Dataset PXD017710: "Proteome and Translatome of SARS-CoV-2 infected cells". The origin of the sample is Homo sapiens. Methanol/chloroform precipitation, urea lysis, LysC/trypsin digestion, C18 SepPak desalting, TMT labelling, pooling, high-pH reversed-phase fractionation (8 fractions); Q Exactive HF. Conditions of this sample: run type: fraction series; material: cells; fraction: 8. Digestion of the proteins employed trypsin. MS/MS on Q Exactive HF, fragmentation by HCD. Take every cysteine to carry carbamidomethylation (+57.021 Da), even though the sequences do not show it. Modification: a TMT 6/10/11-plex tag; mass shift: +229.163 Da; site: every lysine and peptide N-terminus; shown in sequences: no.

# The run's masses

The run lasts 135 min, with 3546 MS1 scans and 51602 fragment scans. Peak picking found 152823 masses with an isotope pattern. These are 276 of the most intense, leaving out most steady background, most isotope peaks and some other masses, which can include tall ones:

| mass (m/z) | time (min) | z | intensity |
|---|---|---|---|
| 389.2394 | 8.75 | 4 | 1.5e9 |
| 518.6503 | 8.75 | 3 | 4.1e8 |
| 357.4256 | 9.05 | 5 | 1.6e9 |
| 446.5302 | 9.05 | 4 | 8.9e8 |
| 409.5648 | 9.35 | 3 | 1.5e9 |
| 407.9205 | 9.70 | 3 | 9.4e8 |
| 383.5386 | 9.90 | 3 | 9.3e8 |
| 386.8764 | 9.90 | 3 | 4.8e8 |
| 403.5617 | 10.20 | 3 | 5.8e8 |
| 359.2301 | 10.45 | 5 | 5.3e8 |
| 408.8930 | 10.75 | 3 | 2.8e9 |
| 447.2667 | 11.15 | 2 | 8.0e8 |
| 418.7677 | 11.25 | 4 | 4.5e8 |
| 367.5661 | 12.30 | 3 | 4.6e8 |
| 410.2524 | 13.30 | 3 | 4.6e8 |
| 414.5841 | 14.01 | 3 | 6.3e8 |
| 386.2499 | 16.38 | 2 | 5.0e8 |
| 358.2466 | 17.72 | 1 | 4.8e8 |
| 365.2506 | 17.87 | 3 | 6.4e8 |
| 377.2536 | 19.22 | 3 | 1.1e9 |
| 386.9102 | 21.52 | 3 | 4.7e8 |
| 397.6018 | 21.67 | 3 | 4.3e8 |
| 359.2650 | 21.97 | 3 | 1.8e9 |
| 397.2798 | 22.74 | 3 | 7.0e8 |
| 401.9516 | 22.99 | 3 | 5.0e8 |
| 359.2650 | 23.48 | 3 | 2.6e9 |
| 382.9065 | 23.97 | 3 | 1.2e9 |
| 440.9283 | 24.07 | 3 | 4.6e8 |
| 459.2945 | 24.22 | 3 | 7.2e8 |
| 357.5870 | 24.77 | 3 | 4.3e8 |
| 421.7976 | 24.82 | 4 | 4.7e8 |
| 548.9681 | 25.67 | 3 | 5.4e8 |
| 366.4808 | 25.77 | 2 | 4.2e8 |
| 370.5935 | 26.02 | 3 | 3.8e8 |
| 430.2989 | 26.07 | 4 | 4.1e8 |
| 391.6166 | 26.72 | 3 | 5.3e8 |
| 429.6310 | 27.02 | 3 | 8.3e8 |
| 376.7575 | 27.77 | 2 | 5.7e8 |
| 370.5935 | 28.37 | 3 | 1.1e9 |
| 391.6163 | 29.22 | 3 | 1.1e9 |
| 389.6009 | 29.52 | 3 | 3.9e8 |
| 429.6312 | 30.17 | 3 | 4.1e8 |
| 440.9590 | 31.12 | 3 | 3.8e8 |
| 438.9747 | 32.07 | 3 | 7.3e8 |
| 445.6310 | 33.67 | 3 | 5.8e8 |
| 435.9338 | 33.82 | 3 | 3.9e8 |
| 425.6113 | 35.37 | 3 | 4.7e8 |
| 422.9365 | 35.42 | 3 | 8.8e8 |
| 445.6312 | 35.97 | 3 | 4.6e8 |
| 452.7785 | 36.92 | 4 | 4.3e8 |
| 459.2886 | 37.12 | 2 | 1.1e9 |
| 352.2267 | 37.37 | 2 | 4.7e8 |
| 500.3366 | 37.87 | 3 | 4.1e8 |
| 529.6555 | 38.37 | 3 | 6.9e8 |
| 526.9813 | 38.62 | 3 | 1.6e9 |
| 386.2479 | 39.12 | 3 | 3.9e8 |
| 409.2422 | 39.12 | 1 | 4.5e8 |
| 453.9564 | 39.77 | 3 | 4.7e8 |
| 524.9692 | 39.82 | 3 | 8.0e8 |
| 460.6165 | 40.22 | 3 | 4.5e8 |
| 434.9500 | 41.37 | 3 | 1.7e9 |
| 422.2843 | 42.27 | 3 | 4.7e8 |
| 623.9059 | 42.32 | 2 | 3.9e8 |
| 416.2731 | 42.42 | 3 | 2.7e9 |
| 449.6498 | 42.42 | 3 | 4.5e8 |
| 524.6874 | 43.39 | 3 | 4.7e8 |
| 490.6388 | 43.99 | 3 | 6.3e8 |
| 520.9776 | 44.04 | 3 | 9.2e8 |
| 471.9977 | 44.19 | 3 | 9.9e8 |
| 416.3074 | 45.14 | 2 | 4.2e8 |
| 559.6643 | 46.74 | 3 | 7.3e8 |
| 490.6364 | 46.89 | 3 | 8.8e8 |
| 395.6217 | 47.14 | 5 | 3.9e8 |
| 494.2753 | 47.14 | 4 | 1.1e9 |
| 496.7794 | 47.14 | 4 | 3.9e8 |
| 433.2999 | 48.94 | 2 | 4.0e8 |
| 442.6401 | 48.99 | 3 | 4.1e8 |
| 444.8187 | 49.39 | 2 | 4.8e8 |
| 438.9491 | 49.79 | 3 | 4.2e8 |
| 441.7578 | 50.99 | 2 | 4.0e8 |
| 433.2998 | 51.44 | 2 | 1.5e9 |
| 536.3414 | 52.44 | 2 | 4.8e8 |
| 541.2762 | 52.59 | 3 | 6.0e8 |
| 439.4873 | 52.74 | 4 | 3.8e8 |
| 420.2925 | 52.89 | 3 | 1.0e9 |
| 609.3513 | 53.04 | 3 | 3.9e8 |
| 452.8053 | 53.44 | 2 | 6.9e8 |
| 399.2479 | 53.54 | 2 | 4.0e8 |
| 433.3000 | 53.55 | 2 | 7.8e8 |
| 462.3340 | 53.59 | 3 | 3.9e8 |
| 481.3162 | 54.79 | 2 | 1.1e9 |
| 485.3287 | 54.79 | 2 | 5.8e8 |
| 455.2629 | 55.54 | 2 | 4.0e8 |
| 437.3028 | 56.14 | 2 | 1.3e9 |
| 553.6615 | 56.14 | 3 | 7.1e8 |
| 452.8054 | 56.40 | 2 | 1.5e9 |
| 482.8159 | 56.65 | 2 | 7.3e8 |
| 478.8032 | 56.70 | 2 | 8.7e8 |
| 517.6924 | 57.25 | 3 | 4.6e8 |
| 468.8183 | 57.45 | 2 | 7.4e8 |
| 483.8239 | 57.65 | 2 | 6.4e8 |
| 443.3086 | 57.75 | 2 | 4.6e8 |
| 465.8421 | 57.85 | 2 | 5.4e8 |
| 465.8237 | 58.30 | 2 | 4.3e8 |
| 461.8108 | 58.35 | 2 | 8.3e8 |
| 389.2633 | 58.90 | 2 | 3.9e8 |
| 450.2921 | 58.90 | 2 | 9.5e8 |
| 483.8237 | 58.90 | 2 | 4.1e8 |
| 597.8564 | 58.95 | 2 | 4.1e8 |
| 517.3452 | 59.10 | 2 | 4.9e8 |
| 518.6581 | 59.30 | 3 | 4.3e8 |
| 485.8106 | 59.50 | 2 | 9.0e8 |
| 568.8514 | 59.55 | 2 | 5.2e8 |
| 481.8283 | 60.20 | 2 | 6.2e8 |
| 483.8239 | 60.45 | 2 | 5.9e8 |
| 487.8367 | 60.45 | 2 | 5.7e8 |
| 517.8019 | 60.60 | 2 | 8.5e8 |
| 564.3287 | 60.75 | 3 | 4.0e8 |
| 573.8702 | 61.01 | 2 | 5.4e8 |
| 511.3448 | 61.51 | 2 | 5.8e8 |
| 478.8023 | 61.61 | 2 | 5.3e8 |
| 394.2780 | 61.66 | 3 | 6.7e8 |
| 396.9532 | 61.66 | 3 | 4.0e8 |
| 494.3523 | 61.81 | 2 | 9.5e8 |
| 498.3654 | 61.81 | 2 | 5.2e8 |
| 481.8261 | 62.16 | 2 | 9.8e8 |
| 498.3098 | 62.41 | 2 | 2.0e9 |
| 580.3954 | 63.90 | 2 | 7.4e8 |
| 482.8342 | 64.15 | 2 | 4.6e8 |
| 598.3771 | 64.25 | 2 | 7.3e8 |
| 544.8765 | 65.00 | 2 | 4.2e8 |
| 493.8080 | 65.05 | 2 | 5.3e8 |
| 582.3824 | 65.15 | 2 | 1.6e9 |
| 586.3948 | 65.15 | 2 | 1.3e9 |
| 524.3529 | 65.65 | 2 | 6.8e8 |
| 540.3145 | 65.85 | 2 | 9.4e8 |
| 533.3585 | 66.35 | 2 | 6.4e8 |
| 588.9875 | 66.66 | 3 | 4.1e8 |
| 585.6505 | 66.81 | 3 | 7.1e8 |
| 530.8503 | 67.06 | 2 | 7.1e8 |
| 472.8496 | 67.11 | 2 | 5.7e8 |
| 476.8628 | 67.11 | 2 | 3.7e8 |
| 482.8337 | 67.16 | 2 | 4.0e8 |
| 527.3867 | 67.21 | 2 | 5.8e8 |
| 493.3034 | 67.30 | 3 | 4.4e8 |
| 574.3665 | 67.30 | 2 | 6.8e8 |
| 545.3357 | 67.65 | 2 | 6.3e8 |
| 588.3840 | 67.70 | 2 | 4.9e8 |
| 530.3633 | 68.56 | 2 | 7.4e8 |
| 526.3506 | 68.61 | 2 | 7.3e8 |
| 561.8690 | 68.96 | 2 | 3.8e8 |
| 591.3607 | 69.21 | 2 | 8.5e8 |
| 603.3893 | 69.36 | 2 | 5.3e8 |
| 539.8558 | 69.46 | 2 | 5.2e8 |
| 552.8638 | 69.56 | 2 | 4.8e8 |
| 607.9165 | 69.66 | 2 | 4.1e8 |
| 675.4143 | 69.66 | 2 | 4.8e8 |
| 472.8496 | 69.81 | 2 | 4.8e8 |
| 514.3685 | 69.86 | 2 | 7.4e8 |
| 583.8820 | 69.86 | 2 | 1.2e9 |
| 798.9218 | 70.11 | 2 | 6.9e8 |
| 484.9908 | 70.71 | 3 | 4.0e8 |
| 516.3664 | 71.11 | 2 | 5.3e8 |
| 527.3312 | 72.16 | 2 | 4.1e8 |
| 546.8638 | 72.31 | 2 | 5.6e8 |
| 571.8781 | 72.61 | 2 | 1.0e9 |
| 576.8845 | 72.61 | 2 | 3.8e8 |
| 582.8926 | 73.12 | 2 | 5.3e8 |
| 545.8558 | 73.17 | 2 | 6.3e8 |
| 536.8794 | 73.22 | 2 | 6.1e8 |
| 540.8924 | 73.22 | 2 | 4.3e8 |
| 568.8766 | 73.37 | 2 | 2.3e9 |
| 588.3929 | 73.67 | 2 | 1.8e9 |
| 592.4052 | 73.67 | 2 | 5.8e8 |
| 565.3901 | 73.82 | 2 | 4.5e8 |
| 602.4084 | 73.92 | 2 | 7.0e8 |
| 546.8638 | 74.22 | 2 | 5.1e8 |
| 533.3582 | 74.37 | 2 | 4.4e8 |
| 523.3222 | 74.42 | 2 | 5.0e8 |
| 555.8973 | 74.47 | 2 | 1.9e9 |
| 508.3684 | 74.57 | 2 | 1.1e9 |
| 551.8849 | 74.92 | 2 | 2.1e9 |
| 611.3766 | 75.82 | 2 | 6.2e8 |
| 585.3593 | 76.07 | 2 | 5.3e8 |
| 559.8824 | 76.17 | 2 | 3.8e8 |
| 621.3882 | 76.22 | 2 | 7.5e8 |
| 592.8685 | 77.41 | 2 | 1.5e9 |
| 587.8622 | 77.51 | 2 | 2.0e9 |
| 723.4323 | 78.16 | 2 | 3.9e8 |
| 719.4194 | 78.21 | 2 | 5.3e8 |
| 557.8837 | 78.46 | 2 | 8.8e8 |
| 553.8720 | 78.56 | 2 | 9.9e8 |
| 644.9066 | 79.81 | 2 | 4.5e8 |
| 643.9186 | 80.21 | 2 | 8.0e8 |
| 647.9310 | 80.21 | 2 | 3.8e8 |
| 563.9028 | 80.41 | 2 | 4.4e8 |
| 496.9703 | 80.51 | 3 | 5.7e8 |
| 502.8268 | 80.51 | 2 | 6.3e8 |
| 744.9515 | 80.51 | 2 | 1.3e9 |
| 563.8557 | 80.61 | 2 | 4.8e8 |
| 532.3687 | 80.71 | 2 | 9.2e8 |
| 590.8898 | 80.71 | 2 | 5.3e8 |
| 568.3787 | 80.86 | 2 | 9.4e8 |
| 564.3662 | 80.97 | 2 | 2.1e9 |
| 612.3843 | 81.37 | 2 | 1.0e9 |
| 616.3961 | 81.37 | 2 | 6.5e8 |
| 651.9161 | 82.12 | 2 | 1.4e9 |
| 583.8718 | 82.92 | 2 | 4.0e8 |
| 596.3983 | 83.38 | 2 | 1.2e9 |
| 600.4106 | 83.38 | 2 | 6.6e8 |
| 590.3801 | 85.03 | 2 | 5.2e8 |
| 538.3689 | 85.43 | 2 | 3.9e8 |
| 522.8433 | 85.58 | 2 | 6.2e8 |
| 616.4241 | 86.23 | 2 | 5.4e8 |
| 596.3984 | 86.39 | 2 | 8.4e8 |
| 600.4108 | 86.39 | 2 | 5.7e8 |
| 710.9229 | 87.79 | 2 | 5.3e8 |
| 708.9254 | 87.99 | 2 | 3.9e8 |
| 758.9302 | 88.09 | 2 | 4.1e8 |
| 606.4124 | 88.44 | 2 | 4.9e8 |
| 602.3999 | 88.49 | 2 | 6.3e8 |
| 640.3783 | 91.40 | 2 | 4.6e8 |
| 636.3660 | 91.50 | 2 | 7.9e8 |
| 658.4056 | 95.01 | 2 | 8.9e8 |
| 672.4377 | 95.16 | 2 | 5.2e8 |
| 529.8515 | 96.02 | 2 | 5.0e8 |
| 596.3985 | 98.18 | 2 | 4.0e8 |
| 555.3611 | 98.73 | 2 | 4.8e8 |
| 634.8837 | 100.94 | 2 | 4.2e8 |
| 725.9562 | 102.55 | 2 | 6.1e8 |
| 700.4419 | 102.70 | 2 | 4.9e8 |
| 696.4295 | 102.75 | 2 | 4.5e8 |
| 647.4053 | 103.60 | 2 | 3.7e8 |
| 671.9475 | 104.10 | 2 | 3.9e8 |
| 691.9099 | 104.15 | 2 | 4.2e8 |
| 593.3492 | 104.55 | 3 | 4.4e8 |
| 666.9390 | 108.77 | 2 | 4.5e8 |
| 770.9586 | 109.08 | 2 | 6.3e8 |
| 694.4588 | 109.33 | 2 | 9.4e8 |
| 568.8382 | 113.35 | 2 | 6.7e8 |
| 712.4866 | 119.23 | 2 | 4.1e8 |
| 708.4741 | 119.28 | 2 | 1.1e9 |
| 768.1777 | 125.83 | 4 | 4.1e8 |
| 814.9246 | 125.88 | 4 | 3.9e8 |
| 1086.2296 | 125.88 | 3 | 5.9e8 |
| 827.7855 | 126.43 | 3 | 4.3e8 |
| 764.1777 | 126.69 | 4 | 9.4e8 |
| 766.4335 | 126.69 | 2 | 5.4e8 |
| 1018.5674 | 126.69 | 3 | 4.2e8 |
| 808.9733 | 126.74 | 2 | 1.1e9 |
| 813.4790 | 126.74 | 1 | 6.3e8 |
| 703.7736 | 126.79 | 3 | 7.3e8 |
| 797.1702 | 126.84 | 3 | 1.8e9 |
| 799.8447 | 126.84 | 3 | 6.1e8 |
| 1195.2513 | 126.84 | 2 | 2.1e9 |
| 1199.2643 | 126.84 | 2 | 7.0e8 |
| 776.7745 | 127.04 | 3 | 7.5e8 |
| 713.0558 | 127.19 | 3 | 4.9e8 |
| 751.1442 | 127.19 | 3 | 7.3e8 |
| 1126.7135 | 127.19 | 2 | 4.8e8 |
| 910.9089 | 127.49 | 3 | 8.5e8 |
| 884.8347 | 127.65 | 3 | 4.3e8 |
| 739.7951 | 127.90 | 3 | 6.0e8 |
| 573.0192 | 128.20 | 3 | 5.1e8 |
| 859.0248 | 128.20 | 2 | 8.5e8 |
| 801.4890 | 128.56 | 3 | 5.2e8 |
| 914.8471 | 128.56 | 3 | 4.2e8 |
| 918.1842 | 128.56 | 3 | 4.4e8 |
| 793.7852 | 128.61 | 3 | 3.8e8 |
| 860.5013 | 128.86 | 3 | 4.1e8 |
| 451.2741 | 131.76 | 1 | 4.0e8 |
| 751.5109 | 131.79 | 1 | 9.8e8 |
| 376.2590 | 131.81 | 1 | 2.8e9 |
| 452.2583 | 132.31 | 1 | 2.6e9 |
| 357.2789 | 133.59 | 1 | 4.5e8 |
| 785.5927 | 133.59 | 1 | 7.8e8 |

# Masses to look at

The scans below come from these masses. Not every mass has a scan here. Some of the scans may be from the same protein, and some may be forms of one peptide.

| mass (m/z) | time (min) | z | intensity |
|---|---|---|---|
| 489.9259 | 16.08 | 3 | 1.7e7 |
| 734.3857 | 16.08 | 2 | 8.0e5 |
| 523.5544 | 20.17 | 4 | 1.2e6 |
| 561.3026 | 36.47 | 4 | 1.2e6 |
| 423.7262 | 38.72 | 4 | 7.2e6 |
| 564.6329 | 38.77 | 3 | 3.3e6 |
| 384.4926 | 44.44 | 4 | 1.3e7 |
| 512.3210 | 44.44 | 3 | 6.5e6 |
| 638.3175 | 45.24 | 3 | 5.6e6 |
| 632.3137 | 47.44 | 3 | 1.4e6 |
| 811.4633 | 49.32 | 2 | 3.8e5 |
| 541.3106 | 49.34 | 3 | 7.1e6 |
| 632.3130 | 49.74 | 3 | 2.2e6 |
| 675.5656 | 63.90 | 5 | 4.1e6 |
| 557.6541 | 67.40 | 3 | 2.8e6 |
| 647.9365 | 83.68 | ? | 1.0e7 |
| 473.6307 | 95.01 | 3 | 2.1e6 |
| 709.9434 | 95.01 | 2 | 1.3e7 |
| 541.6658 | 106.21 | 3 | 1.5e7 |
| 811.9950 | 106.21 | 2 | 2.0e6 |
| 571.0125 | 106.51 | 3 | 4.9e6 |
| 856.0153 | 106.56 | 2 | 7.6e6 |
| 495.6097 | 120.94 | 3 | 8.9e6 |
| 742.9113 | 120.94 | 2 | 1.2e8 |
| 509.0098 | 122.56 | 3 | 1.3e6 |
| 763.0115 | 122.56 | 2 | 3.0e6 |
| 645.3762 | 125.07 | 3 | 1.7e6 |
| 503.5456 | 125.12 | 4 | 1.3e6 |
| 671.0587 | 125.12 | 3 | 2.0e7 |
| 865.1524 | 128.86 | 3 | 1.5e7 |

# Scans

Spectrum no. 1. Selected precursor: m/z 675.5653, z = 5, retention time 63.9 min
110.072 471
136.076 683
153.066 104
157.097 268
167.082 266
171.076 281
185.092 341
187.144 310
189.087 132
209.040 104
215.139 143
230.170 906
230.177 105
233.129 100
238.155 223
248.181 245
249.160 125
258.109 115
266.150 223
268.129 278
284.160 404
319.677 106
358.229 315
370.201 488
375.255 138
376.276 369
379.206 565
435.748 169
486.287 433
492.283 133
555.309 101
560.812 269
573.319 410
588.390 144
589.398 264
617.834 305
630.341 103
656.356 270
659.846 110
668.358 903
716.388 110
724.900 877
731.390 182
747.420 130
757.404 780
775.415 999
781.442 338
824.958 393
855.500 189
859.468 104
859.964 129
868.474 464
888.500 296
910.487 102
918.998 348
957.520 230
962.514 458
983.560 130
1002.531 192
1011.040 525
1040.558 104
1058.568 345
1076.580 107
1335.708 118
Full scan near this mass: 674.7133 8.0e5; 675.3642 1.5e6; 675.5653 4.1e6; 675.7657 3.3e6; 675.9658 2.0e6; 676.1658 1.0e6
Peptide call: QQSTTLSTLYPSTSSLLTNHQHEGRK isolated at M+1
Confidence: 99%
Source protein: Signal transducing adapter molecule 1 (STAM, Q92783)
Interpreted peaks: 775.415 (b5), 230.170 (whole tag), 668.358 (y9++), 724.900 (y10++), 757.404 (b5-H2O), 136.076 (immonium Y), 1011.040 (y16++), 110.072 (immonium H), 868.474 (y13++), 962.514 (y15++), 486.287 (b2), 573.319 (b3), 824.958 (y12++), 376.276 (y1), 918.998 (y14++), 1058.568 (b8-H2O), 185.092 (int. PS), 781.442 (y11++), 358.229 (b1), 187.144 (int. TL-CO), 617.834 (y8++), 888.500 (b6), 171.076 (int. ST-H2O), 656.356 (b4-H2O), 560.812 (y7++), 157.097 (int. PS-CO), 167.082 (int. PS-H2O), 589.398 (y3), 957.520 (b7-H2O), 1002.531 (y16-NH3++), 855.500 (y5), 215.139 (int. TL), 492.283 (y6++), 189.087 (int. ST), 983.560 (y6), 747.420 (a5), 859.964 (y13-NH3++), 1335.708 (y9), 659.846 (y9-NH3++), 716.388 (y10-NH3++), 1076.580 (b8), 859.468 (y13-H2O++), 910.487 (y14-NH3++), 555.309 (b3-H2O)

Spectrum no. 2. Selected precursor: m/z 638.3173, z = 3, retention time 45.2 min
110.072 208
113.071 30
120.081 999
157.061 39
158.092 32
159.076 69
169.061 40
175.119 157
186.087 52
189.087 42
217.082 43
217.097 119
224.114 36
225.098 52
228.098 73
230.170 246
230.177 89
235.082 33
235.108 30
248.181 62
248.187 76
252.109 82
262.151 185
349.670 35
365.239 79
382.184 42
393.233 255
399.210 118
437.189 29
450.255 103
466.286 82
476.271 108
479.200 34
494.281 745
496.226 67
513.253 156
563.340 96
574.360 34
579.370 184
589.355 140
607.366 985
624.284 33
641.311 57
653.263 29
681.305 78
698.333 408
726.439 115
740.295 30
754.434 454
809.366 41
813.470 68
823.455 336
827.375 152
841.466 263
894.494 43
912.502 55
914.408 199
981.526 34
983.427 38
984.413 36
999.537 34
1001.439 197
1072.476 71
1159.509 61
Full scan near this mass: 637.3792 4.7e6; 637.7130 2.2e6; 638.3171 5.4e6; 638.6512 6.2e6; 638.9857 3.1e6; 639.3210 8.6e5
Peptide call: YTLFSASSEGQNHSR
Confidence: 99%
Source protein: Gem-associated protein 5 (GEMIN5, Q8TEQ6)
Interpreted peaks: 120.081 (immonium F), 607.366 (b3), 494.281 (b2), 754.434 (b4), 698.333 (y6), 823.455 (b5-H2O), 841.466 (b5), 393.233 (b1), 230.170 (whole tag), 110.072 (immonium H), 914.408 (y8), 1001.439 (y9), 262.151 (y2), 579.370 (a3), 175.119 (y1), 513.253 (y4), 827.375 (y7), 589.355 (b3-H2O), 217.097 (int. FS-H2O), 399.210 (y3), 726.439 (a4), 476.271 (b2-H2O), 252.109 (int. NH), 466.286 (a2), 365.239 (a1), 681.305 (y6-NH3), 1072.476 (y10), 159.076 (int. SA), 813.470 (a5), 496.226 (y4-NH3), 1159.509 (y11), 641.311 (y5), 912.502 (b6), 225.098 (int. HS), 186.087 (int. GQ), 894.494 (b6-H2O), 217.082 (int. SE), 189.087 (int. SE-CO), 382.184 (y3-NH3), 809.366 (y7-H2O), 983.427 (y9-H2O), 224.114 (int. NH-CO), 984.413 (y9-NH3), 349.670 (y6++), 981.526 (b7-H2O), 999.537 (b7), 624.284 (y5-NH3), 158.092 (y1-NH3), 235.108 (int. FS), 437.189 (int. GQNH)

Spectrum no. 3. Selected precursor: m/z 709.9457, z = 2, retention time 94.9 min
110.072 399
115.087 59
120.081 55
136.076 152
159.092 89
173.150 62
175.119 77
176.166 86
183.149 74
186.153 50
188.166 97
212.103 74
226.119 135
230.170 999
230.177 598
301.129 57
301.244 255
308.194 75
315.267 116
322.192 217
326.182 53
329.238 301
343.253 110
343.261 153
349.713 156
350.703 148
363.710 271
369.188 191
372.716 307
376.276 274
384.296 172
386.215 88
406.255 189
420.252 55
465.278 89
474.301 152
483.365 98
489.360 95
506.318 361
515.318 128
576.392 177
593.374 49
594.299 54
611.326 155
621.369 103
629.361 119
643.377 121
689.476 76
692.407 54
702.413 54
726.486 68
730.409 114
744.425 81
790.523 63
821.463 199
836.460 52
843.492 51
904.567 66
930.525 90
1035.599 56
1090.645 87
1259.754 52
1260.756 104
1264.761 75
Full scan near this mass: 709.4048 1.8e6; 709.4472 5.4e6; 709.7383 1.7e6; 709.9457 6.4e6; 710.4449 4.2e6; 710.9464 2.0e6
Peptide call: VWNTLSIK
Confidence: 99%
Source protein: Gem-associated protein 5 (GEMIN5, Q8TEQ6)
Interpreted peaks: 230.170 (whole tag), 329.238 (b1), 376.276 (y1), 301.244 (a1), 576.392 (y3), 515.318 (b2), 629.361 (b3), 730.409 (b4), 489.360 (y2), 930.525 (b6), 159.092 (immonium W), 1090.645 (y7), 689.476 (y4), 904.567 (y6), 790.523 (y5), 702.413 (a4), 843.492 (b5)
Likely interfering peptide: IYHTIAYLTPLPQPNR (3+), giving 175.119 (y1), 386.215 (y3), 506.318 (b2), 611.326 (y5), 643.377 (b3), 744.425 (b4), 821.463 (y7), 1035.599 (y9)

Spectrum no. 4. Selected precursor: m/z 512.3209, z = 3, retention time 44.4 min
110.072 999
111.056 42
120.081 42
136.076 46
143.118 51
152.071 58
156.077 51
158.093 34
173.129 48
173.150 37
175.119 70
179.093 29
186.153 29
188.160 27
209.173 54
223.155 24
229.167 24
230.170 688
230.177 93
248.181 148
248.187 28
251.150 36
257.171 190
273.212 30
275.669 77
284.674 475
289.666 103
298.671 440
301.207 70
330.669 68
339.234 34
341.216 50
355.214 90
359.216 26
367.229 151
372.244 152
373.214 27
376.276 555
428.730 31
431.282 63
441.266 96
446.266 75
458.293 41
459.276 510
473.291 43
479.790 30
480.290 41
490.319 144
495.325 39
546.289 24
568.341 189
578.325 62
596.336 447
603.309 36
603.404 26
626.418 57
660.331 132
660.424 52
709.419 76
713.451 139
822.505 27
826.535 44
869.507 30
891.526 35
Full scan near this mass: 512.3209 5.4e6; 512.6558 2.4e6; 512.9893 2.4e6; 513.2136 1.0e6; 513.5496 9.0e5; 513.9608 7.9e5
Peptide call: AASHLLSIHK
Confidence: 99%
Source protein: Gem-associated protein 5 (GEMIN5, Q8TEQ6)
Interpreted peaks: 110.072 (immonium H), 230.170 (whole tag), 376.276 (y1), 459.276 (b3), 596.336 (b4), 298.671 (b4++), 257.171 (y2++), 568.341 (a4), 372.244 (b2), 713.451 (y4), 289.666 (b4-H2O++), 441.266 (b3-H2O), 355.214 (b5++), 709.419 (b5), 446.266 (b7-H2O++), 301.207 (b1), 431.282 (a3), 578.325 (b4-H2O), 626.418 (y3), 826.535 (y5), 495.325 (y2-H2O), 251.150 (int. HL), 891.526 (b7-H2O), 273.212 (a1), 822.505 (b6), 223.155 (int. HL-CO)

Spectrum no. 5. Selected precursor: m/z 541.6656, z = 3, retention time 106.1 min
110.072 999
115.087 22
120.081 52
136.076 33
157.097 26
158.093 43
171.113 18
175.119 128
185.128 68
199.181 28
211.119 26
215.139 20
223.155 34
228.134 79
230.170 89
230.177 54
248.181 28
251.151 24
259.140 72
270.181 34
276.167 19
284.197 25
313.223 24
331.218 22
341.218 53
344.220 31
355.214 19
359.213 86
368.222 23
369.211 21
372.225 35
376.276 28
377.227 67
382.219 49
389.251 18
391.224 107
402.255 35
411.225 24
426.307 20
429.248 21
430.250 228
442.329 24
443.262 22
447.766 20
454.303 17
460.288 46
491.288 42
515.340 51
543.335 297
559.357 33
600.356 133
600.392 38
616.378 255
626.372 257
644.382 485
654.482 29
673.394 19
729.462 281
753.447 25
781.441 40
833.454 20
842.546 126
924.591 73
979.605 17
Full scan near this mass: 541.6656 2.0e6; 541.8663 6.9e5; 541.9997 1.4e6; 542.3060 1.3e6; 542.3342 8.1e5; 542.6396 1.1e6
Peptide call: EAITHLLGVALTR
Confidence: 99%
Source protein: Condensin complex subunit 1 (NCAPD2, Q15021)
Interpreted peaks: 110.072 (immonium H), 644.382 (b4), 543.335 (b3), 729.462 (y7), 626.372 (b4-H2O), 616.378 (y6), 430.250 (b2), 175.119 (y1), 842.546 (y8), 391.224 (b5++), 230.170 (whole tag), 359.213 (b1), 228.134 (int. GVA), 259.140 (y2-NH3), 185.128 (int. AI), 341.218 (int. LGVA), 515.340 (a3), 382.219 (b5-H2O++), 460.288 (y4), 158.093 (y1-NH3), 781.441 (b5), 372.225 (y3-NH3), 402.255 (a2), 270.181 (int. LGV), 223.155 (int. HL-CO), 559.357 (y5), 157.097 (int. GV), 284.197 (int. LLG), 753.447 (a5), 251.151 (int. HL), 331.218 (a1), 443.262 (y4-NH3), 447.766 (b6++), 215.139 (int. IT), 276.167 (y2), 389.251 (y3), 171.113 (int. LG), 979.605 (y9)

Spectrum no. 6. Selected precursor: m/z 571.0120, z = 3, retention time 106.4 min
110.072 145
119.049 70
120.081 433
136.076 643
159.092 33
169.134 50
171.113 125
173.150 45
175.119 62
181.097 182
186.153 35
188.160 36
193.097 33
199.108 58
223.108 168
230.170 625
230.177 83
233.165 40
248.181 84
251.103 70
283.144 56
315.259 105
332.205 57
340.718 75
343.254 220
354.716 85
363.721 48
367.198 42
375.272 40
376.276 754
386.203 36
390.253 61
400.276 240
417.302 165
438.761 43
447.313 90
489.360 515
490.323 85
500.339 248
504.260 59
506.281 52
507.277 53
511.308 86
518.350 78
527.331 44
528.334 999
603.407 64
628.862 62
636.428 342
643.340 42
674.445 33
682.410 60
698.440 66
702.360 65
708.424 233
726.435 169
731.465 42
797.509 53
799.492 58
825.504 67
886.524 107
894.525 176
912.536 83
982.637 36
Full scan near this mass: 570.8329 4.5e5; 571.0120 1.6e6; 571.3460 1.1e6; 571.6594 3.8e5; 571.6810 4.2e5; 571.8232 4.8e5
Peptide call: IGQPTVSYFLK
Confidence: 99%
Source protein: Large ribosomal subunit protein uL11m (MRPL11, Q9Y3B7)
Interpreted peaks: 528.334 (b3), 376.276 (y1), 136.076 (immonium Y), 230.170 (whole tag), 489.360 (y2), 120.081 (immonium F), 636.428 (y3), 500.339 (a3), 400.276 (b2), 708.424 (b5-H2O), 343.254 (b1), 181.097 (int. PT-H2O), 894.525 (b7-H2O), 726.435 (b5), 223.108 (int. SY-CO), 171.113 (int. PT-CO), 886.524 (y5), 315.259 (a1), 511.308 (b3-NH3), 912.536 (b7), 251.103 (int. SY), 825.504 (b6), 698.440 (a5), 799.492 (y4), 199.108 (int. PT), 797.509 (a6)

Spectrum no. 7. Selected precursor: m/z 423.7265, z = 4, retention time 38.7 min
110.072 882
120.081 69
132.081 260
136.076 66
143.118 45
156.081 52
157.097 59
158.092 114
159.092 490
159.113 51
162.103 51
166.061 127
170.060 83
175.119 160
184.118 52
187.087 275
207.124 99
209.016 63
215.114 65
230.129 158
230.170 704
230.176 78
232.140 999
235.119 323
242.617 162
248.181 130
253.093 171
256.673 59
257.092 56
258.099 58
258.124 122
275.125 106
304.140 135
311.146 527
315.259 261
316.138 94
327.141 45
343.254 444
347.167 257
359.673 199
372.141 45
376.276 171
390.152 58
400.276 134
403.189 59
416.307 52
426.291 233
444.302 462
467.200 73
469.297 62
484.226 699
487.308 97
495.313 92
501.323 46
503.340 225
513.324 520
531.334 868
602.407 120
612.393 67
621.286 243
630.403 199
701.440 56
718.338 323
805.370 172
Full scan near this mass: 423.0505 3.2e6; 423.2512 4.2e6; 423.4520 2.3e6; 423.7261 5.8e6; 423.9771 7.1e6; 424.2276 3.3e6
Peptide call: ITSVAWSPHHDGR
Confidence: 99%
Source protein: Gem-associated protein 5 (GEMIN5, Q8TEQ6)
Interpreted peaks: 232.140 (y2), 110.072 (immonium H), 531.334 (b3), 230.170 (whole tag), 484.226 (y4), 311.146 (y5++), 513.324 (b3-H2O), 159.092 (immonium W), 444.302 (b2), 343.254 (b1), 235.119 (int. PH), 718.338 (y6), 315.259 (a1), 347.167 (y3), 621.286 (y5), 426.291 (b2-H2O), 503.340 (a3), 359.673 (y6++), 630.403 (b4), 805.370 (y7), 253.093 (int. HD), 242.617 (y4++), 175.119 (y1), 230.129 (int. AW-CO), 258.124 (int. AW), 602.407 (a4), 158.092 (y1-NH3), 275.125 (int. HH), 207.124 (int. PH-CO), 467.200 (y4-NH3), 612.393 (b4-H2O), 215.114 (y2-NH3), 403.189 (y7++), 390.152 (int. HHD), 701.440 (b5), 416.307 (a2)

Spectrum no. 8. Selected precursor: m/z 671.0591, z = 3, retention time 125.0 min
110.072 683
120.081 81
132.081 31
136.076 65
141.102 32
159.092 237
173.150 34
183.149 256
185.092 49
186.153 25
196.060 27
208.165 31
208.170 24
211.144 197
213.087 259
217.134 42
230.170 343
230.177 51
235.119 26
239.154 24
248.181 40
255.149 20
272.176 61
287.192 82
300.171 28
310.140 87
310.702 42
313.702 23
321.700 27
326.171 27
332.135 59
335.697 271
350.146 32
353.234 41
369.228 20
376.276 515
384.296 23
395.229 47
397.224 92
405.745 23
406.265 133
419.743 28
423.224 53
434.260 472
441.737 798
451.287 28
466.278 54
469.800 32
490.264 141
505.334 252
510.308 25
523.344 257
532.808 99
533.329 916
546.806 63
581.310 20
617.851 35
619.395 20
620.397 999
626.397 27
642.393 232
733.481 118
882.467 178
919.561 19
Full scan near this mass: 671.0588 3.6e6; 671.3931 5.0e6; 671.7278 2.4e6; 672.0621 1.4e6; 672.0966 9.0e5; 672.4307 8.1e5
Peptide call: GFVHPDPLWIPFK
Confidence: 99%
Source protein: Condensin complex subunit 1 (NCAPD2, Q15021)
Interpreted peaks: 620.397 (y3), 533.329 (b3), 441.737 (b6++), 110.072 (immonium H), 376.276 (y1), 434.260 (b2), 230.170 (whole tag), 335.697 (b4++), 213.087 (int. PD), 523.344 (y2), 183.149 (int. PL-CO), 505.334 (a3), 159.092 (immonium W), 211.144 (int. PL), 882.467 (b6), 490.264 (b7++), 406.265 (a2), 733.481 (y4), 397.224 (int. PLW), 310.140 (int. PDP), 287.192 (b1), 120.081 (immonium F), 546.806 (b8++), 272.176 (int. LW-CO), 423.224 (int. PDPL), 185.092 (int. PD-CO), 310.702 (y3++), 350.146 (int. HPD), 300.171 (int. LW), 326.171 (int. DPL), 235.119 (int. HP), 510.308 (int. PLWI), 919.561 (y5)

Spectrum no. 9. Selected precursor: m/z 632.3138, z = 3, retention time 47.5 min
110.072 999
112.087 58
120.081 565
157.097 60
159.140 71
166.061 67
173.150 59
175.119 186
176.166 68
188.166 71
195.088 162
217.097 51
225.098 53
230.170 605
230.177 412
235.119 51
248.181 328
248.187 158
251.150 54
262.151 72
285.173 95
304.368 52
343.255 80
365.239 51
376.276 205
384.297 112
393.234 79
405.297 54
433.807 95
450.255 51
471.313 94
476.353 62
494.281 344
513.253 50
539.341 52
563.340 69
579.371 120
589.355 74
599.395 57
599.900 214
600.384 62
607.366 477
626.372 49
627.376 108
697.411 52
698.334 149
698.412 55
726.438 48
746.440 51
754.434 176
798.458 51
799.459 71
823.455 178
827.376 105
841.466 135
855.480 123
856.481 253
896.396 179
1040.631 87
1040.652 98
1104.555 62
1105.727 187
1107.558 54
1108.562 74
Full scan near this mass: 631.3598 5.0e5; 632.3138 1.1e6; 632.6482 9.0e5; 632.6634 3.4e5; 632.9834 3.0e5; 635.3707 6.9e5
Compared with scan 2, the neutral mass is about 18.01 Da lighter. Recurring here: scan 2's b3, b4, b5, y1, y2, y4, y6 and y7. Moved by the same mass: scan 2's y8 to 896.396.
Peptide call: YTLFSASS[-18.0106]EGQNHSR
Confidence: 85%
Source protein: Gem-associated protein 5 (GEMIN5, Q8TEQ6)
Interpreted peaks: 110.072 (immonium H), 230.170 (whole tag), 120.081 (immonium F), 607.366 (b3), 494.281 (b2), 175.119 (y1), 896.396 (y8), 823.455 (b5-H2O), 754.434 (b4), 698.334 (y6), 841.466 (b5), 579.371 (a3), 827.376 (y7), 393.234 (b1), 589.355 (b3-H2O), 262.151 (y2), 112.087 (immonium R-NH3), 225.098 (int. HS), 365.239 (a1), 513.253 (y4), 726.438 (a4)

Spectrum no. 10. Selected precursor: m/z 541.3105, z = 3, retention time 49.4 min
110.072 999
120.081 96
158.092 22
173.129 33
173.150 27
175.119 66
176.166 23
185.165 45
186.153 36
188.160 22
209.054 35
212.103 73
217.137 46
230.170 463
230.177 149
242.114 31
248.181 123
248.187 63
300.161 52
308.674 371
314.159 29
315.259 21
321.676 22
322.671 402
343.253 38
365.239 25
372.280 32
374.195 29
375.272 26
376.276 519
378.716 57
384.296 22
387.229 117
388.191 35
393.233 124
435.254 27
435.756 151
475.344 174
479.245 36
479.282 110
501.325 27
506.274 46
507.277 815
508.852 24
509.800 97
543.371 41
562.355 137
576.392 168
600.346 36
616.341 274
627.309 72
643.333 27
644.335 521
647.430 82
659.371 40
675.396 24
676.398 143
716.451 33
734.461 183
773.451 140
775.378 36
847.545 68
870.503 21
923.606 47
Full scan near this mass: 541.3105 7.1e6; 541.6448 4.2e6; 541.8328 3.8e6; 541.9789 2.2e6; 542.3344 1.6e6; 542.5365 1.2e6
Peptide call: YNHMLSATVK
Confidence: 99%
Source protein: Condensin complex subunit 1 (NCAPD2, Q15021)
Interpreted peaks: 110.072 (immonium H), 507.277 (b2), 644.335 (b3), 376.276 (y1), 230.170 (whole tag), 322.671 (b3++), 616.341 (a3), 734.461 (y5), 475.344 (y2), 576.392 (y3), 393.233 (b1), 479.282 (a2), 647.430 (y4), 627.309 (b3-NH3), 847.545 (y6), 479.245 (b6-H2O++), 775.378 (b4), 388.191 (b4++), 716.451 (y5-H2O), 314.159 (b3-NH3++), 365.239 (a1)

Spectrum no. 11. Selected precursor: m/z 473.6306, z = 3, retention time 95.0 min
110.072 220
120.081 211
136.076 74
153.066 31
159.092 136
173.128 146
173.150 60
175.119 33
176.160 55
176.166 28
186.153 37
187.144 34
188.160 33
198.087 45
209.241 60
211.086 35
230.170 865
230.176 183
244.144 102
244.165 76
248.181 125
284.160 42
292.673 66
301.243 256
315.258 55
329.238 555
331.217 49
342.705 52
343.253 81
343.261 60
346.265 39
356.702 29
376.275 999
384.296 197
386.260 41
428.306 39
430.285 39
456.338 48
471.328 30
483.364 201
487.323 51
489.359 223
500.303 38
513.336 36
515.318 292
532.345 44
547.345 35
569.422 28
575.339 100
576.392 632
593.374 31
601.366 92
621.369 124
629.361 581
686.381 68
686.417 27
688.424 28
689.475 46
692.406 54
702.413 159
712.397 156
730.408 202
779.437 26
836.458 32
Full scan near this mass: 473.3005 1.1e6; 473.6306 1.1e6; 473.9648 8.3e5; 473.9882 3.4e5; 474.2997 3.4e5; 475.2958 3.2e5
Same neutral mass as scan 3, at another charge and at about the same time. The peaks in common include scan 3's b1, b2, b3, b4, y1, y2, y3 and y4.
Peptide call: VWNTLSIK
Confidence: 99%
Source protein: Gem-associated protein 5 (GEMIN5, Q8TEQ6)
Interpreted peaks: 376.275 (y1), 230.170 (whole tag), 576.392 (y3), 629.361 (b3), 329.238 (b1), 515.318 (b2), 301.243 (a1), 489.359 (y2), 730.408 (b4), 702.413 (a4), 712.397 (b4-H2O), 159.092 (immonium W), 601.366 (a3), 487.323 (a2), 689.475 (y4)

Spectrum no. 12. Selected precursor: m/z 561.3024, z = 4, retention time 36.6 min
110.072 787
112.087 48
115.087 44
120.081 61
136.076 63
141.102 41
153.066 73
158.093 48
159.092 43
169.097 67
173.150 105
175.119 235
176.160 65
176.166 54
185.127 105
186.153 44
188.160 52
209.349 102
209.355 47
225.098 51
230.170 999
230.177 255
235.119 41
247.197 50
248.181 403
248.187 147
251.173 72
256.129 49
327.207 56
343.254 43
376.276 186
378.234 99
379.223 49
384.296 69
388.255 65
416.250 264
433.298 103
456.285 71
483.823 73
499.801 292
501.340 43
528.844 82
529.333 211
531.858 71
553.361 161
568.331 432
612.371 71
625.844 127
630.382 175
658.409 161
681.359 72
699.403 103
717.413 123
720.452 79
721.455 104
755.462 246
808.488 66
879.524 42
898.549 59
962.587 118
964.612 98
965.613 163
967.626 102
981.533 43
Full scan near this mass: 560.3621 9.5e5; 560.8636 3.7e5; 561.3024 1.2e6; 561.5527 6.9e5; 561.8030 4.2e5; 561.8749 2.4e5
Peptide call: WLTSM[+15.9949]QDHSRPPQGK
Confidence: 99%
Source protein: Gem-associated protein 5 (GEMIN5, Q8TEQ6)
Interpreted peaks: 230.170 (whole tag), 110.072 (immonium H), 568.331 (y8++), 499.801 (y7++), 416.250 (b1), 755.462 (y5), 529.333 (b2), 376.276 (y1), 630.382 (b3), 658.409 (y4), 625.844 (y9++), 717.413 (b4), 433.298 (y2), 699.403 (b4-H2O), 378.234 (y5++), 681.359 (y10-NH3++), 456.285 (y6++), 612.371 (b3-H2O), 388.255 (a1), 225.098 (int. HS), 379.223 (y8+++), 112.087 (immonium R-NH3), 501.340 (a2), 159.092 (immonium W)

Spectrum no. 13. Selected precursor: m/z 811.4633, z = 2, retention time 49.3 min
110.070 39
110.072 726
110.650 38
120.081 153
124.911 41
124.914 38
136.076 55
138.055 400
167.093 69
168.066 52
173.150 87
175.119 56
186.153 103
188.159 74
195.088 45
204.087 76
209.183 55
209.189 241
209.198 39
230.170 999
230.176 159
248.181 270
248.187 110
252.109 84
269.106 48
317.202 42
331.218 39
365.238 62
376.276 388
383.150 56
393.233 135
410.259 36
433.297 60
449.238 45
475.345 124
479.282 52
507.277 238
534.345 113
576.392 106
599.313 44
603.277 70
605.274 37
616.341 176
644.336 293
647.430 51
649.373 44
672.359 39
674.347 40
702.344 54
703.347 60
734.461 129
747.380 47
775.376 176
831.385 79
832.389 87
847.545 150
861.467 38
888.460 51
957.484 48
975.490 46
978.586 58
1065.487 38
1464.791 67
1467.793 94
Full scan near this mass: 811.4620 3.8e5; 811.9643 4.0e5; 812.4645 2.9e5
The same neutral mass as scan 10, at another charge and at about the same time. Shared peaks include that scan's b3, b4, y1, y2, y3, y4, y5 and y6.
Peptide call: YNHMLSATVK
Confidence: 99%
Source protein: Condensin complex subunit 1 (NCAPD2, Q15021)
Interpreted peaks: 230.170 (whole tag), 110.072 (immonium H), 376.276 (y1), 644.336 (b3), 507.277 (b2), 616.341 (a3), 775.376 (b4), 847.545 (y6), 393.233 (b1), 734.461 (y5), 475.345 (y2), 576.392 (y3), 252.109 (int. NH), 365.238 (a1), 978.586 (y7), 383.150 (int. NHM), 136.076 (immonium Y), 479.282 (a2), 888.460 (b5), 647.430 (y4), 957.484 (b6-H2O), 269.106 (int. HM), 747.380 (a4), 975.490 (b6)

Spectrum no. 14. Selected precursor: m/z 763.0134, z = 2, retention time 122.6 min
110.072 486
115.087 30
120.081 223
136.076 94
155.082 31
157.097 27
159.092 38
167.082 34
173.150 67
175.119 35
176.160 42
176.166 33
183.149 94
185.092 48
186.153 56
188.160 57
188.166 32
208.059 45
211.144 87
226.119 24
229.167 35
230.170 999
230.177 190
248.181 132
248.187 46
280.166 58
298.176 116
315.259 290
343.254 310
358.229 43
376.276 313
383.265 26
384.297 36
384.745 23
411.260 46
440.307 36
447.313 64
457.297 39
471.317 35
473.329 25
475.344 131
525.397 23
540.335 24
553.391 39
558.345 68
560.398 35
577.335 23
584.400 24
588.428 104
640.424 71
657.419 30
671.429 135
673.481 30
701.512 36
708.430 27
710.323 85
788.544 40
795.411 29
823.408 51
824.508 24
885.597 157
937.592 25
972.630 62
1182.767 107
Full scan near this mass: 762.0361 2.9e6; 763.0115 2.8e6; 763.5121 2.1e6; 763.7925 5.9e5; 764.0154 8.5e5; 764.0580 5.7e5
Peptide call: LPLSPSLLVK
Confidence: 99%
Source protein: Phosphatidylinositol 4-phosphate 3-kinase C2 domain-containing subunit beta (PIK3C2B, O00750)
Interpreted peaks: 230.170 (whole tag), 376.276 (y1), 343.254 (b1), 315.259 (a1), 885.597 (y6), 475.344 (y2), 298.176 (int. PLS), 1182.767 (y9), 588.428 (y3), 640.424 (b4), 972.630 (y7), 280.166 (int. PLS-H2O), 411.260 (int. PSLL), 788.544 (y5), 553.391 (b3), 701.512 (y4), 440.307 (b2), 937.592 (b7), 824.508 (b6), 525.397 (a3)

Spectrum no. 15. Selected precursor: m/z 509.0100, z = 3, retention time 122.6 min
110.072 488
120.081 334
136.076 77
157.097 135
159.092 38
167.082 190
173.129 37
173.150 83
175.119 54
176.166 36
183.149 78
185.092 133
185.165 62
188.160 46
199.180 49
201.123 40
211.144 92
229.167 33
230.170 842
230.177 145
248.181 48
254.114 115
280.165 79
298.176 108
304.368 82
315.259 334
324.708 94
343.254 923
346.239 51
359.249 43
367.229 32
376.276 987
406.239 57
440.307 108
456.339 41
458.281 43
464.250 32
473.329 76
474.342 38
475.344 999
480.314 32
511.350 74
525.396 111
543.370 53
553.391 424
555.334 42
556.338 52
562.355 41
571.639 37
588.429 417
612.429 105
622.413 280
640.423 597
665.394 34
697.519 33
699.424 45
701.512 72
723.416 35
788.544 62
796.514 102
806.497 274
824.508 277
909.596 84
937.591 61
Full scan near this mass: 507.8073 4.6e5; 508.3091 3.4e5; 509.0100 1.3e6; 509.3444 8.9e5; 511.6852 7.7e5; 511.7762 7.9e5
Same neutral mass as scan 14, in a different charge state and at about the same time. Shared peaks include scan 14's b4, b6, b7, y1, y2, y3, y4 and y5.
Peptide call: LPLSPSLLVK
Confidence: 99%
Source protein: Phosphatidylinositol 4-phosphate 3-kinase C2 domain-containing subunit beta (PIK3C2B, O00750)
Interpreted peaks: 475.344 (y2), 376.276 (y1), 343.254 (b1), 230.170 (whole tag), 640.423 (b4), 553.391 (b3), 588.429 (y3), 315.259 (a1), 622.413 (b4-H2O), 824.508 (b6), 806.497 (b6-H2O), 167.082 (int. SP-H2O), 157.097 (int. SP-CO), 185.092 (int. SP), 525.396 (a3), 440.307 (b2), 298.176 (int. PLS), 612.429 (a4), 796.514 (a6), 211.144 (int. PL), 909.596 (a7), 280.165 (int. PLS-H2O), 183.149 (int. PL-CO), 701.512 (y4), 788.544 (y5), 937.591 (b7), 359.249 (y1-NH3), 201.123 (int. LS), 173.129 (int. LS-CO)

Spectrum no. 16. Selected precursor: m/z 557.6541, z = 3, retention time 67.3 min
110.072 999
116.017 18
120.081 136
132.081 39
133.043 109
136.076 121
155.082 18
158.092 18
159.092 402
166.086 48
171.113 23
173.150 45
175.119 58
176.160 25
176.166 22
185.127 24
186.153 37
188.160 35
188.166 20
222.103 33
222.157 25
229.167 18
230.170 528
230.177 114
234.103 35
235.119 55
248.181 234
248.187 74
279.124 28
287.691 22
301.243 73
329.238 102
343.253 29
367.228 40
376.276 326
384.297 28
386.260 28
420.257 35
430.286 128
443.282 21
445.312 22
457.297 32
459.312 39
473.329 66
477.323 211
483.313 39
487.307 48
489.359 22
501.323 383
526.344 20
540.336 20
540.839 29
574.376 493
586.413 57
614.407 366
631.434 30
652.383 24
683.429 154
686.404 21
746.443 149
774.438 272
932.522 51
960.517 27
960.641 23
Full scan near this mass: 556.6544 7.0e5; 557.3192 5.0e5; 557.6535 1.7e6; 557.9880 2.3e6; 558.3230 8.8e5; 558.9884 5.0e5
Peptide call: VTALCWHPTK
Confidence: 99%
Source protein: Gem-associated protein 5 (GEMIN5, Q8TEQ6)
Interpreted peaks: 110.072 (immonium H), 230.170 (whole tag), 574.376 (y3), 159.092 (immonium W), 501.323 (b3), 614.407 (b4), 376.276 (y1), 774.438 (b5), 477.323 (y2), 746.443 (a5), 430.286 (b2), 133.043 (immonium C(cam)), 329.238 (b1), 301.243 (a1), 473.329 (a3), 586.413 (a4), 235.119 (int. HP), 932.522 (a6), 483.313 (b3-H2O), 459.312 (y2-H2O), 960.517 (b6), 185.127 (int. AL), 287.691 (y3++)

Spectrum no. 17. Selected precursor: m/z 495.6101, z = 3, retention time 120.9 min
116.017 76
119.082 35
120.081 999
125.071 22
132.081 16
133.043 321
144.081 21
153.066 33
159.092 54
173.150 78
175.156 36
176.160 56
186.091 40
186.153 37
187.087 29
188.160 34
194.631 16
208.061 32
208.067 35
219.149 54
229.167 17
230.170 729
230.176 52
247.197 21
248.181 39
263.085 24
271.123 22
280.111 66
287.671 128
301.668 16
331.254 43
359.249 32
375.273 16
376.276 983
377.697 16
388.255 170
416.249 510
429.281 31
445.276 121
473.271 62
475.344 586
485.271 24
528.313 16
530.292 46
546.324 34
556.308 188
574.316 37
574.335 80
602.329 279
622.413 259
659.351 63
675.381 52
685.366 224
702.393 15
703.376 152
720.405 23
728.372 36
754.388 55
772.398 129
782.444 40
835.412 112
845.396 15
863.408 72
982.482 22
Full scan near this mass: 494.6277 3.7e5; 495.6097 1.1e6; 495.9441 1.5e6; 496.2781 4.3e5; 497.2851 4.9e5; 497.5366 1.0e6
Peptide call: WWTCFVK
Confidence: 99%
Source protein: Actin-related protein 2/3 complex subunit 3 (ARPC3, O15145)
Interpreted peaks: 120.081 (immonium F), 376.276 (y1), 230.170 (whole tag), 475.344 (y2), 416.249 (b1), 133.043 (immonium C(cam)), 602.329 (b2), 622.413 (y3), 685.366 (b3-H2O), 388.255 (a1), 703.376 (b3), 835.412 (a4), 574.335 (a2), 863.408 (b4), 159.092 (immonium W), 675.381 (a3), 782.444 (y4), 359.249 (y1-NH3), 845.396 (b4-H2O)

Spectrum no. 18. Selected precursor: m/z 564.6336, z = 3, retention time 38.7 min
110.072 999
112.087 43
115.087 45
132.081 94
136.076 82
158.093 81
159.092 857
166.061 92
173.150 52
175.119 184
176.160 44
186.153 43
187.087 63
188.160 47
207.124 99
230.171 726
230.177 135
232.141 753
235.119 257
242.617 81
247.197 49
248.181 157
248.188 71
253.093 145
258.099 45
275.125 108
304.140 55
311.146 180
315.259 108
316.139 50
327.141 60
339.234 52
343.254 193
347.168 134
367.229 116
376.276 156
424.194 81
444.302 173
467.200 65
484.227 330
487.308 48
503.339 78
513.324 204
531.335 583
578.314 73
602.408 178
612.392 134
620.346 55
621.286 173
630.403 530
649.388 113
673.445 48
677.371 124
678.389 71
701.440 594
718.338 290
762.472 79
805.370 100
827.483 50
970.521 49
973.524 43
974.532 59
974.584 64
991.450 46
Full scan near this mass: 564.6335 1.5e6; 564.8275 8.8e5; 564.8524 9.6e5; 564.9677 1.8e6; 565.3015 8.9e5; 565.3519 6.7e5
The same neutral mass as scan 7, in a different charge state and at about the same time. The peaks in common include that scan's y2, y3, y4, y4++, y5, y5++, y6 and y7.
Peptide call: ITSVAWSPHHDGR
Confidence: 99%
Source protein: Gem-associated protein 5 (GEMIN5, Q8TEQ6)
Interpreted peaks: 110.072 (immonium H), 159.092 (immonium W), 232.141 (y2), 230.171 (whole tag), 701.440 (b5), 531.335 (b3), 630.403 (b4), 484.227 (y4), 718.338 (y6), 235.119 (int. PH), 513.324 (b3-H2O), 343.254 (b1), 175.119 (y1), 311.146 (y5++), 602.408 (a4), 444.302 (b2), 621.286 (y5), 253.093 (int. HD), 612.392 (b4-H2O), 347.168 (y3), 275.125 (int. HH), 315.259 (a1), 805.370 (y7), 207.124 (int. PH-CO), 242.617 (y4++), 158.093 (y1-NH3), 503.339 (a3), 467.200 (y4-NH3), 673.445 (a5), 991.450 (y8), 112.087 (immonium R-NH3)

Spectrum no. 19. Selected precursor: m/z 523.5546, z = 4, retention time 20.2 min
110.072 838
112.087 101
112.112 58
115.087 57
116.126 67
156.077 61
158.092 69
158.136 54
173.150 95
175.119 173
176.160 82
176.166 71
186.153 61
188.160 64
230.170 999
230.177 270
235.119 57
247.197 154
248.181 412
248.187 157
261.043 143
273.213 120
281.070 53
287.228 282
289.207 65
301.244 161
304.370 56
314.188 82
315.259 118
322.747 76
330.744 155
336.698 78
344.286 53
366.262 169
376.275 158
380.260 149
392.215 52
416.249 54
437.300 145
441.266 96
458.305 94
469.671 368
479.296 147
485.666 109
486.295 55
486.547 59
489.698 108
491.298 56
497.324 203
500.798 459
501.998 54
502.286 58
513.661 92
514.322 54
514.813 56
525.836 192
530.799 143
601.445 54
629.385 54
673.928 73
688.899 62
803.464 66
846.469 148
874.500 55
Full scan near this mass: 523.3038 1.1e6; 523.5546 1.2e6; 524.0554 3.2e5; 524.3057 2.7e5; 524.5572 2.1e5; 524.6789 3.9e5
Peptide call: not identified

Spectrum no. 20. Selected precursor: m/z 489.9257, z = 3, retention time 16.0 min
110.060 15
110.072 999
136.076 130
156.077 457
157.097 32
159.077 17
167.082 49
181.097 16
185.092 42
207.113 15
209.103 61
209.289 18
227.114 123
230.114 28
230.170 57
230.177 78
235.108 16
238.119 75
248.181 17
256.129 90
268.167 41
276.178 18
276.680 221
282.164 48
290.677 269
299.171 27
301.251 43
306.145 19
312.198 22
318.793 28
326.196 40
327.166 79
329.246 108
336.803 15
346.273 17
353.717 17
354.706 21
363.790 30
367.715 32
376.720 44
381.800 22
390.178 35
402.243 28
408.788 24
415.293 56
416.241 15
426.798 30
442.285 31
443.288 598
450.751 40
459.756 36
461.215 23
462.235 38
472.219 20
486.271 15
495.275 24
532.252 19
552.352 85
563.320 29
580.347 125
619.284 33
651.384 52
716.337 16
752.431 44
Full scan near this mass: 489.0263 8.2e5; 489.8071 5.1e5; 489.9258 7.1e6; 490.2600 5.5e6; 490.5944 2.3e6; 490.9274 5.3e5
Peptide call: VNHATPSAAYAH
Confidence: 99%
Source protein: Alkaline phosphatase, tissue-nonspecific isozyme (ALPL, P05186)
Interpreted peaks: 110.072 (immonium H), 443.288 (b2), 156.077 (y1), 290.677 (b3++), 136.076 (immonium Y), 580.347 (b3), 227.114 (y2), 256.129 (int. PSA), 552.352 (a3), 327.166 (int. PSAA), 238.119 (int. PSA-H2O), 209.103 (y2-H2O), 230.170 (whole tag), 415.293 (a2), 651.384 (b4), 167.082 (int. PS-H2O), 282.164 (b3-NH3++), 376.720 (b5++), 752.431 (b5), 185.092 (int. PS), 326.196 (b4++), 459.756 (b7-H2O++), 390.178 (y3), 619.284 (y6), 367.715 (b5-H2O++), 157.097 (int. PS-CO), 563.320 (b3-NH3), 230.114 (int. SAA), 495.275 (b8-H2O++), 461.215 (y4), 306.145 (int. AAY), 532.252 (y5), 159.077 (int. SA), 716.337 (y7), 235.108 (int. AY), 416.241 (b6-H2O++), 207.113 (int. AY-CO)

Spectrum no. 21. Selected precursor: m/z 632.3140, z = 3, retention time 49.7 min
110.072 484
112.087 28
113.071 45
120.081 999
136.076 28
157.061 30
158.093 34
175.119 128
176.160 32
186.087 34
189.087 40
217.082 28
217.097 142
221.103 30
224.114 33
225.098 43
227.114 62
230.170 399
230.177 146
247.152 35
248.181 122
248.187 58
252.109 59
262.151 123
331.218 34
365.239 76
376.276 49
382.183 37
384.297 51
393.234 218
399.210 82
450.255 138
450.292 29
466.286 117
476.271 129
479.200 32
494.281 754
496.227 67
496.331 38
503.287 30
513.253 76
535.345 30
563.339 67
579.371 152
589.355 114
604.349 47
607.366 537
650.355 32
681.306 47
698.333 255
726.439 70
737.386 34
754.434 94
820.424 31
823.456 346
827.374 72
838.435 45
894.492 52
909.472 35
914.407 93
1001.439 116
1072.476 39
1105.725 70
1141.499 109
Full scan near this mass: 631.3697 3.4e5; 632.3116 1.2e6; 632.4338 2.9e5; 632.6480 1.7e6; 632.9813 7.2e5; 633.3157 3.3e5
The same precursor as scan 9, but 2 min later. A modification may sit on another residue here, which would move the fragments between the two sites. Shared peaks include that scan's b2, b3, b4, y1, y2, y4, y6 and y7.
Peptide call: YTLFS[-18.0106]ASSEGQNHSR
Confidence: 90%
Source protein: Gem-associated protein 5 (GEMIN5, Q8TEQ6)
Interpreted peaks: 120.081 (immonium F), 494.281 (b2), 607.366 (b3), 110.072 (immonium H), 230.170 (whole tag), 823.456 (b5), 698.333 (y6), 393.234 (b1), 579.371 (a3), 217.097 (int. FS[-18.0106]), 476.271 (b2-H2O), 175.119 (y1), 262.151 (y2), 466.286 (a2), 1001.439 (y9), 589.355 (b3-H2O), 1141.499 (y11), 754.434 (b4), 914.407 (y8), 399.210 (y3), 513.253 (y4), 365.239 (a1), 827.374 (y7), 726.439 (a4), 496.227 (y4-NH3), 252.109 (int. NH), 894.492 (b6), 681.306 (y6-NH3), 225.098 (int. HS), 189.087 (int. SE-CO), 1072.476 (y10), 382.183 (y3-NH3), 158.093 (y1-NH3), 186.087 (int. GQ), 224.114 (int. NH-CO), 217.082 (int. SE), 136.076 (immonium Y), 112.087 (immonium R-NH3)

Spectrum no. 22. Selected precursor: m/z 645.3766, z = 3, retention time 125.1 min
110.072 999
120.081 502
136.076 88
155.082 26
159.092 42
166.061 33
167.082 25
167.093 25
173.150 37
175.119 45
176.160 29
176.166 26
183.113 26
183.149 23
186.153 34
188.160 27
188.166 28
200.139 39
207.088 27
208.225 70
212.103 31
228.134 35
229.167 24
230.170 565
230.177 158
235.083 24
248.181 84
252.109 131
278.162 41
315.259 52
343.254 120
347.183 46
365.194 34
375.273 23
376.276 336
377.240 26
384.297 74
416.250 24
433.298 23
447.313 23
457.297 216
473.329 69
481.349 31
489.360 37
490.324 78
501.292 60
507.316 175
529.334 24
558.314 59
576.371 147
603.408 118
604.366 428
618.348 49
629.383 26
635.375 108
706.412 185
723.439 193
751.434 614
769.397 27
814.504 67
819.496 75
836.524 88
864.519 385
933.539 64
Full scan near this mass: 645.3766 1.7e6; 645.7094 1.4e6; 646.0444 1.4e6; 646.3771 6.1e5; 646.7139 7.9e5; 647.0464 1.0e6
Peptide call: LNFFIHNLAQMK
Confidence: 99%
Source protein: Phosphatidylinositol 4-phosphate 3-kinase C2 domain-containing subunit beta (PIK3C2B, O00750)
Interpreted peaks: 110.072 (immonium H), 751.434 (b4), 230.170 (whole tag), 120.081 (immonium F), 604.366 (b3), 864.519 (b5), 376.276 (y1), 457.297 (b2), 723.439 (a4), 706.412 (y4), 507.316 (y2), 576.371 (a3), 252.109 (int. HN), 343.254 (b1), 635.375 (y3), 836.524 (a5), 819.496 (y5), 933.539 (y6), 501.292 (b6++), 558.314 (b7++), 315.259 (a1), 618.348 (y3-NH3), 200.139 (int. NL-CO), 228.134 (int. NL), 365.194 (int. IHN)

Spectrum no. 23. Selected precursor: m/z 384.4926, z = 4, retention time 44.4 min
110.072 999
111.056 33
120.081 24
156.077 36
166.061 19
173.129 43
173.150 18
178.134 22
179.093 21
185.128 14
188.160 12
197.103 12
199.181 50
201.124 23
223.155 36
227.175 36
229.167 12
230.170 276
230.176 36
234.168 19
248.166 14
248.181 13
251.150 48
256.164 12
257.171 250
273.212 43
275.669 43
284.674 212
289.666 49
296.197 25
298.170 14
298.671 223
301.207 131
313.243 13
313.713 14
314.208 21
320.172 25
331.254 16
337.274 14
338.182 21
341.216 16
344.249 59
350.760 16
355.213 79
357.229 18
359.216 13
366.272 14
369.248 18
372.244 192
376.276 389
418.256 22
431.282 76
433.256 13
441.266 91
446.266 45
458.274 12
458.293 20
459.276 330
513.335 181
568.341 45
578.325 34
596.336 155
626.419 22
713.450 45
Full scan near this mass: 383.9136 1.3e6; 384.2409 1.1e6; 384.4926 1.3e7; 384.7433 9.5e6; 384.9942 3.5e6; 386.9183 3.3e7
The same neutral mass as scan 4, at another charge and at about the same time. Recurring here: that scan's b3, b4, b4++, b5++, y1, y2++, y3 and y4.
Peptide call: AASHLLSIHK
Confidence: 99%
Source protein: Gem-associated protein 5 (GEMIN5, Q8TEQ6)
Interpreted peaks: 110.072 (immonium H), 376.276 (y1), 459.276 (b3), 230.170 (whole tag), 257.171 (y2++), 298.671 (b4++), 372.244 (b2), 513.335 (y2), 596.336 (b4), 301.207 (b1), 441.266 (b3-H2O), 355.213 (b5++), 431.282 (a3), 344.249 (a2), 199.181 (int. LL-CO), 289.666 (b4-H2O++), 251.150 (int. HL), 713.450 (y4), 568.341 (a4), 446.266 (b7-H2O++), 173.129 (int. LS-CO), 273.212 (a1), 223.155 (int. HL-CO), 227.175 (int. LL), 578.325 (b4-H2O), 296.197 (int. LLS-H2O), 320.172 (int. SHL-H2O), 201.124 (int. LS), 626.419 (y3), 338.182 (int. SHL), 314.208 (int. LLS), 357.229 (y4++), 313.713 (y3++)

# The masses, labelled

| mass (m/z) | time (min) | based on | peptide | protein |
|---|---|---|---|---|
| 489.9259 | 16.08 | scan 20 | VNHATPSAAYAH | ALPL |
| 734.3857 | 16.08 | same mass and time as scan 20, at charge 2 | VNHATPSAAYAH | ALPL |
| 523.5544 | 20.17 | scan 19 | not assigned | - |
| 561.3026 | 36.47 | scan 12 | WLTSM[+15.9949]QDHSRPPQGK | GEMIN5 |
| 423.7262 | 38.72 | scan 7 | ITSVAWSPHHDGR | GEMIN5 |
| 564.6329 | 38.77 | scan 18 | ITSVAWSPHHDGR | GEMIN5 |
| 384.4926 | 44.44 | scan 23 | AASHLLSIHK | GEMIN5 |
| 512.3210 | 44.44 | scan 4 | AASHLLSIHK | GEMIN5 |
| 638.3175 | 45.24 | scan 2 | YTLFSASSEGQNHSR | GEMIN5 |
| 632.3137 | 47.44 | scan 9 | YTLFSASS[-18.0106]EGQNHSR | GEMIN5 |
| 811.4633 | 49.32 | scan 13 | YNHMLSATVK | NCAPD2 |
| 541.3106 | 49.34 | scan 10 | YNHMLSATVK | NCAPD2 |
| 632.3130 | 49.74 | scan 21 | YTLFS[-18.0106]ASSEGQNHSR | GEMIN5 |
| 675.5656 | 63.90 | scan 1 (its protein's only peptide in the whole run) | QQSTTLSTLYPSTSSLLTNHQHEGRK isolated at M+1 | STAM (rests on one peptide) |
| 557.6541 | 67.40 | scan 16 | VTALCWHPTK | GEMIN5 |
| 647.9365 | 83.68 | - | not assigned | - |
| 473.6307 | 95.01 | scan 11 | VWNTLSIK | GEMIN5 |
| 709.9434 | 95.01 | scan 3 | VWNTLSIK | GEMIN5 |
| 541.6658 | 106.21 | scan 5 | EAITHLLGVALTR | NCAPD2 |
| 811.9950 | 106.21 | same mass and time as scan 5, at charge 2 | EAITHLLGVALTR | NCAPD2 |
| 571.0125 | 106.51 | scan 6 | IGQPTVSYFLK | MRPL11 |
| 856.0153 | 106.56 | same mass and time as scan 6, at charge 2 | IGQPTVSYFLK | MRPL11 |
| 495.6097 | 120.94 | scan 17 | WWTCFVK | ARPC3 |
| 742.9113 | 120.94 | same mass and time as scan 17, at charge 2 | WWTCFVK | ARPC3 |
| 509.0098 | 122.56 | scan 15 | LPLSPSLLVK | PIK3C2B |
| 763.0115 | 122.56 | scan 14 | LPLSPSLLVK | PIK3C2B |
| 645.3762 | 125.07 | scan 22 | LNFFIHNLAQMK | PIK3C2B |
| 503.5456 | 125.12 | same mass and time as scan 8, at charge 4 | GFVHPDPLWIPFK | NCAPD2 |
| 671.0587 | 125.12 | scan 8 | GFVHPDPLWIPFK | NCAPD2 |
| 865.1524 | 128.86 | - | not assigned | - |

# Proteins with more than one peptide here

- Scans 2, 3, 4, 7, 9, 11, 12, 16, 18, 21 and 23: 6 peptides of Gem-associated protein 5 (GEMIN5, Q8TEQ6). These scans cover residues 321-335, 406-413, 429-438, 642-654, 710-724 and 981-990 of its 1508 residues.
- Scans 5, 8, 10 and 13: 3 peptides of Condensin complex subunit 1 (NCAPD2, Q15021). These scans cover residues 221-243 and 856-868 of its 1401 residues.
- Scans 14, 15 and 22: 2 peptides of Phosphatidylinositol 4-phosphate 3-kinase C2 domain-containing subunit beta (PIK3C2B, O00750). These scans cover residues 1038-1047 and 1331-1342 of its 1634 residues.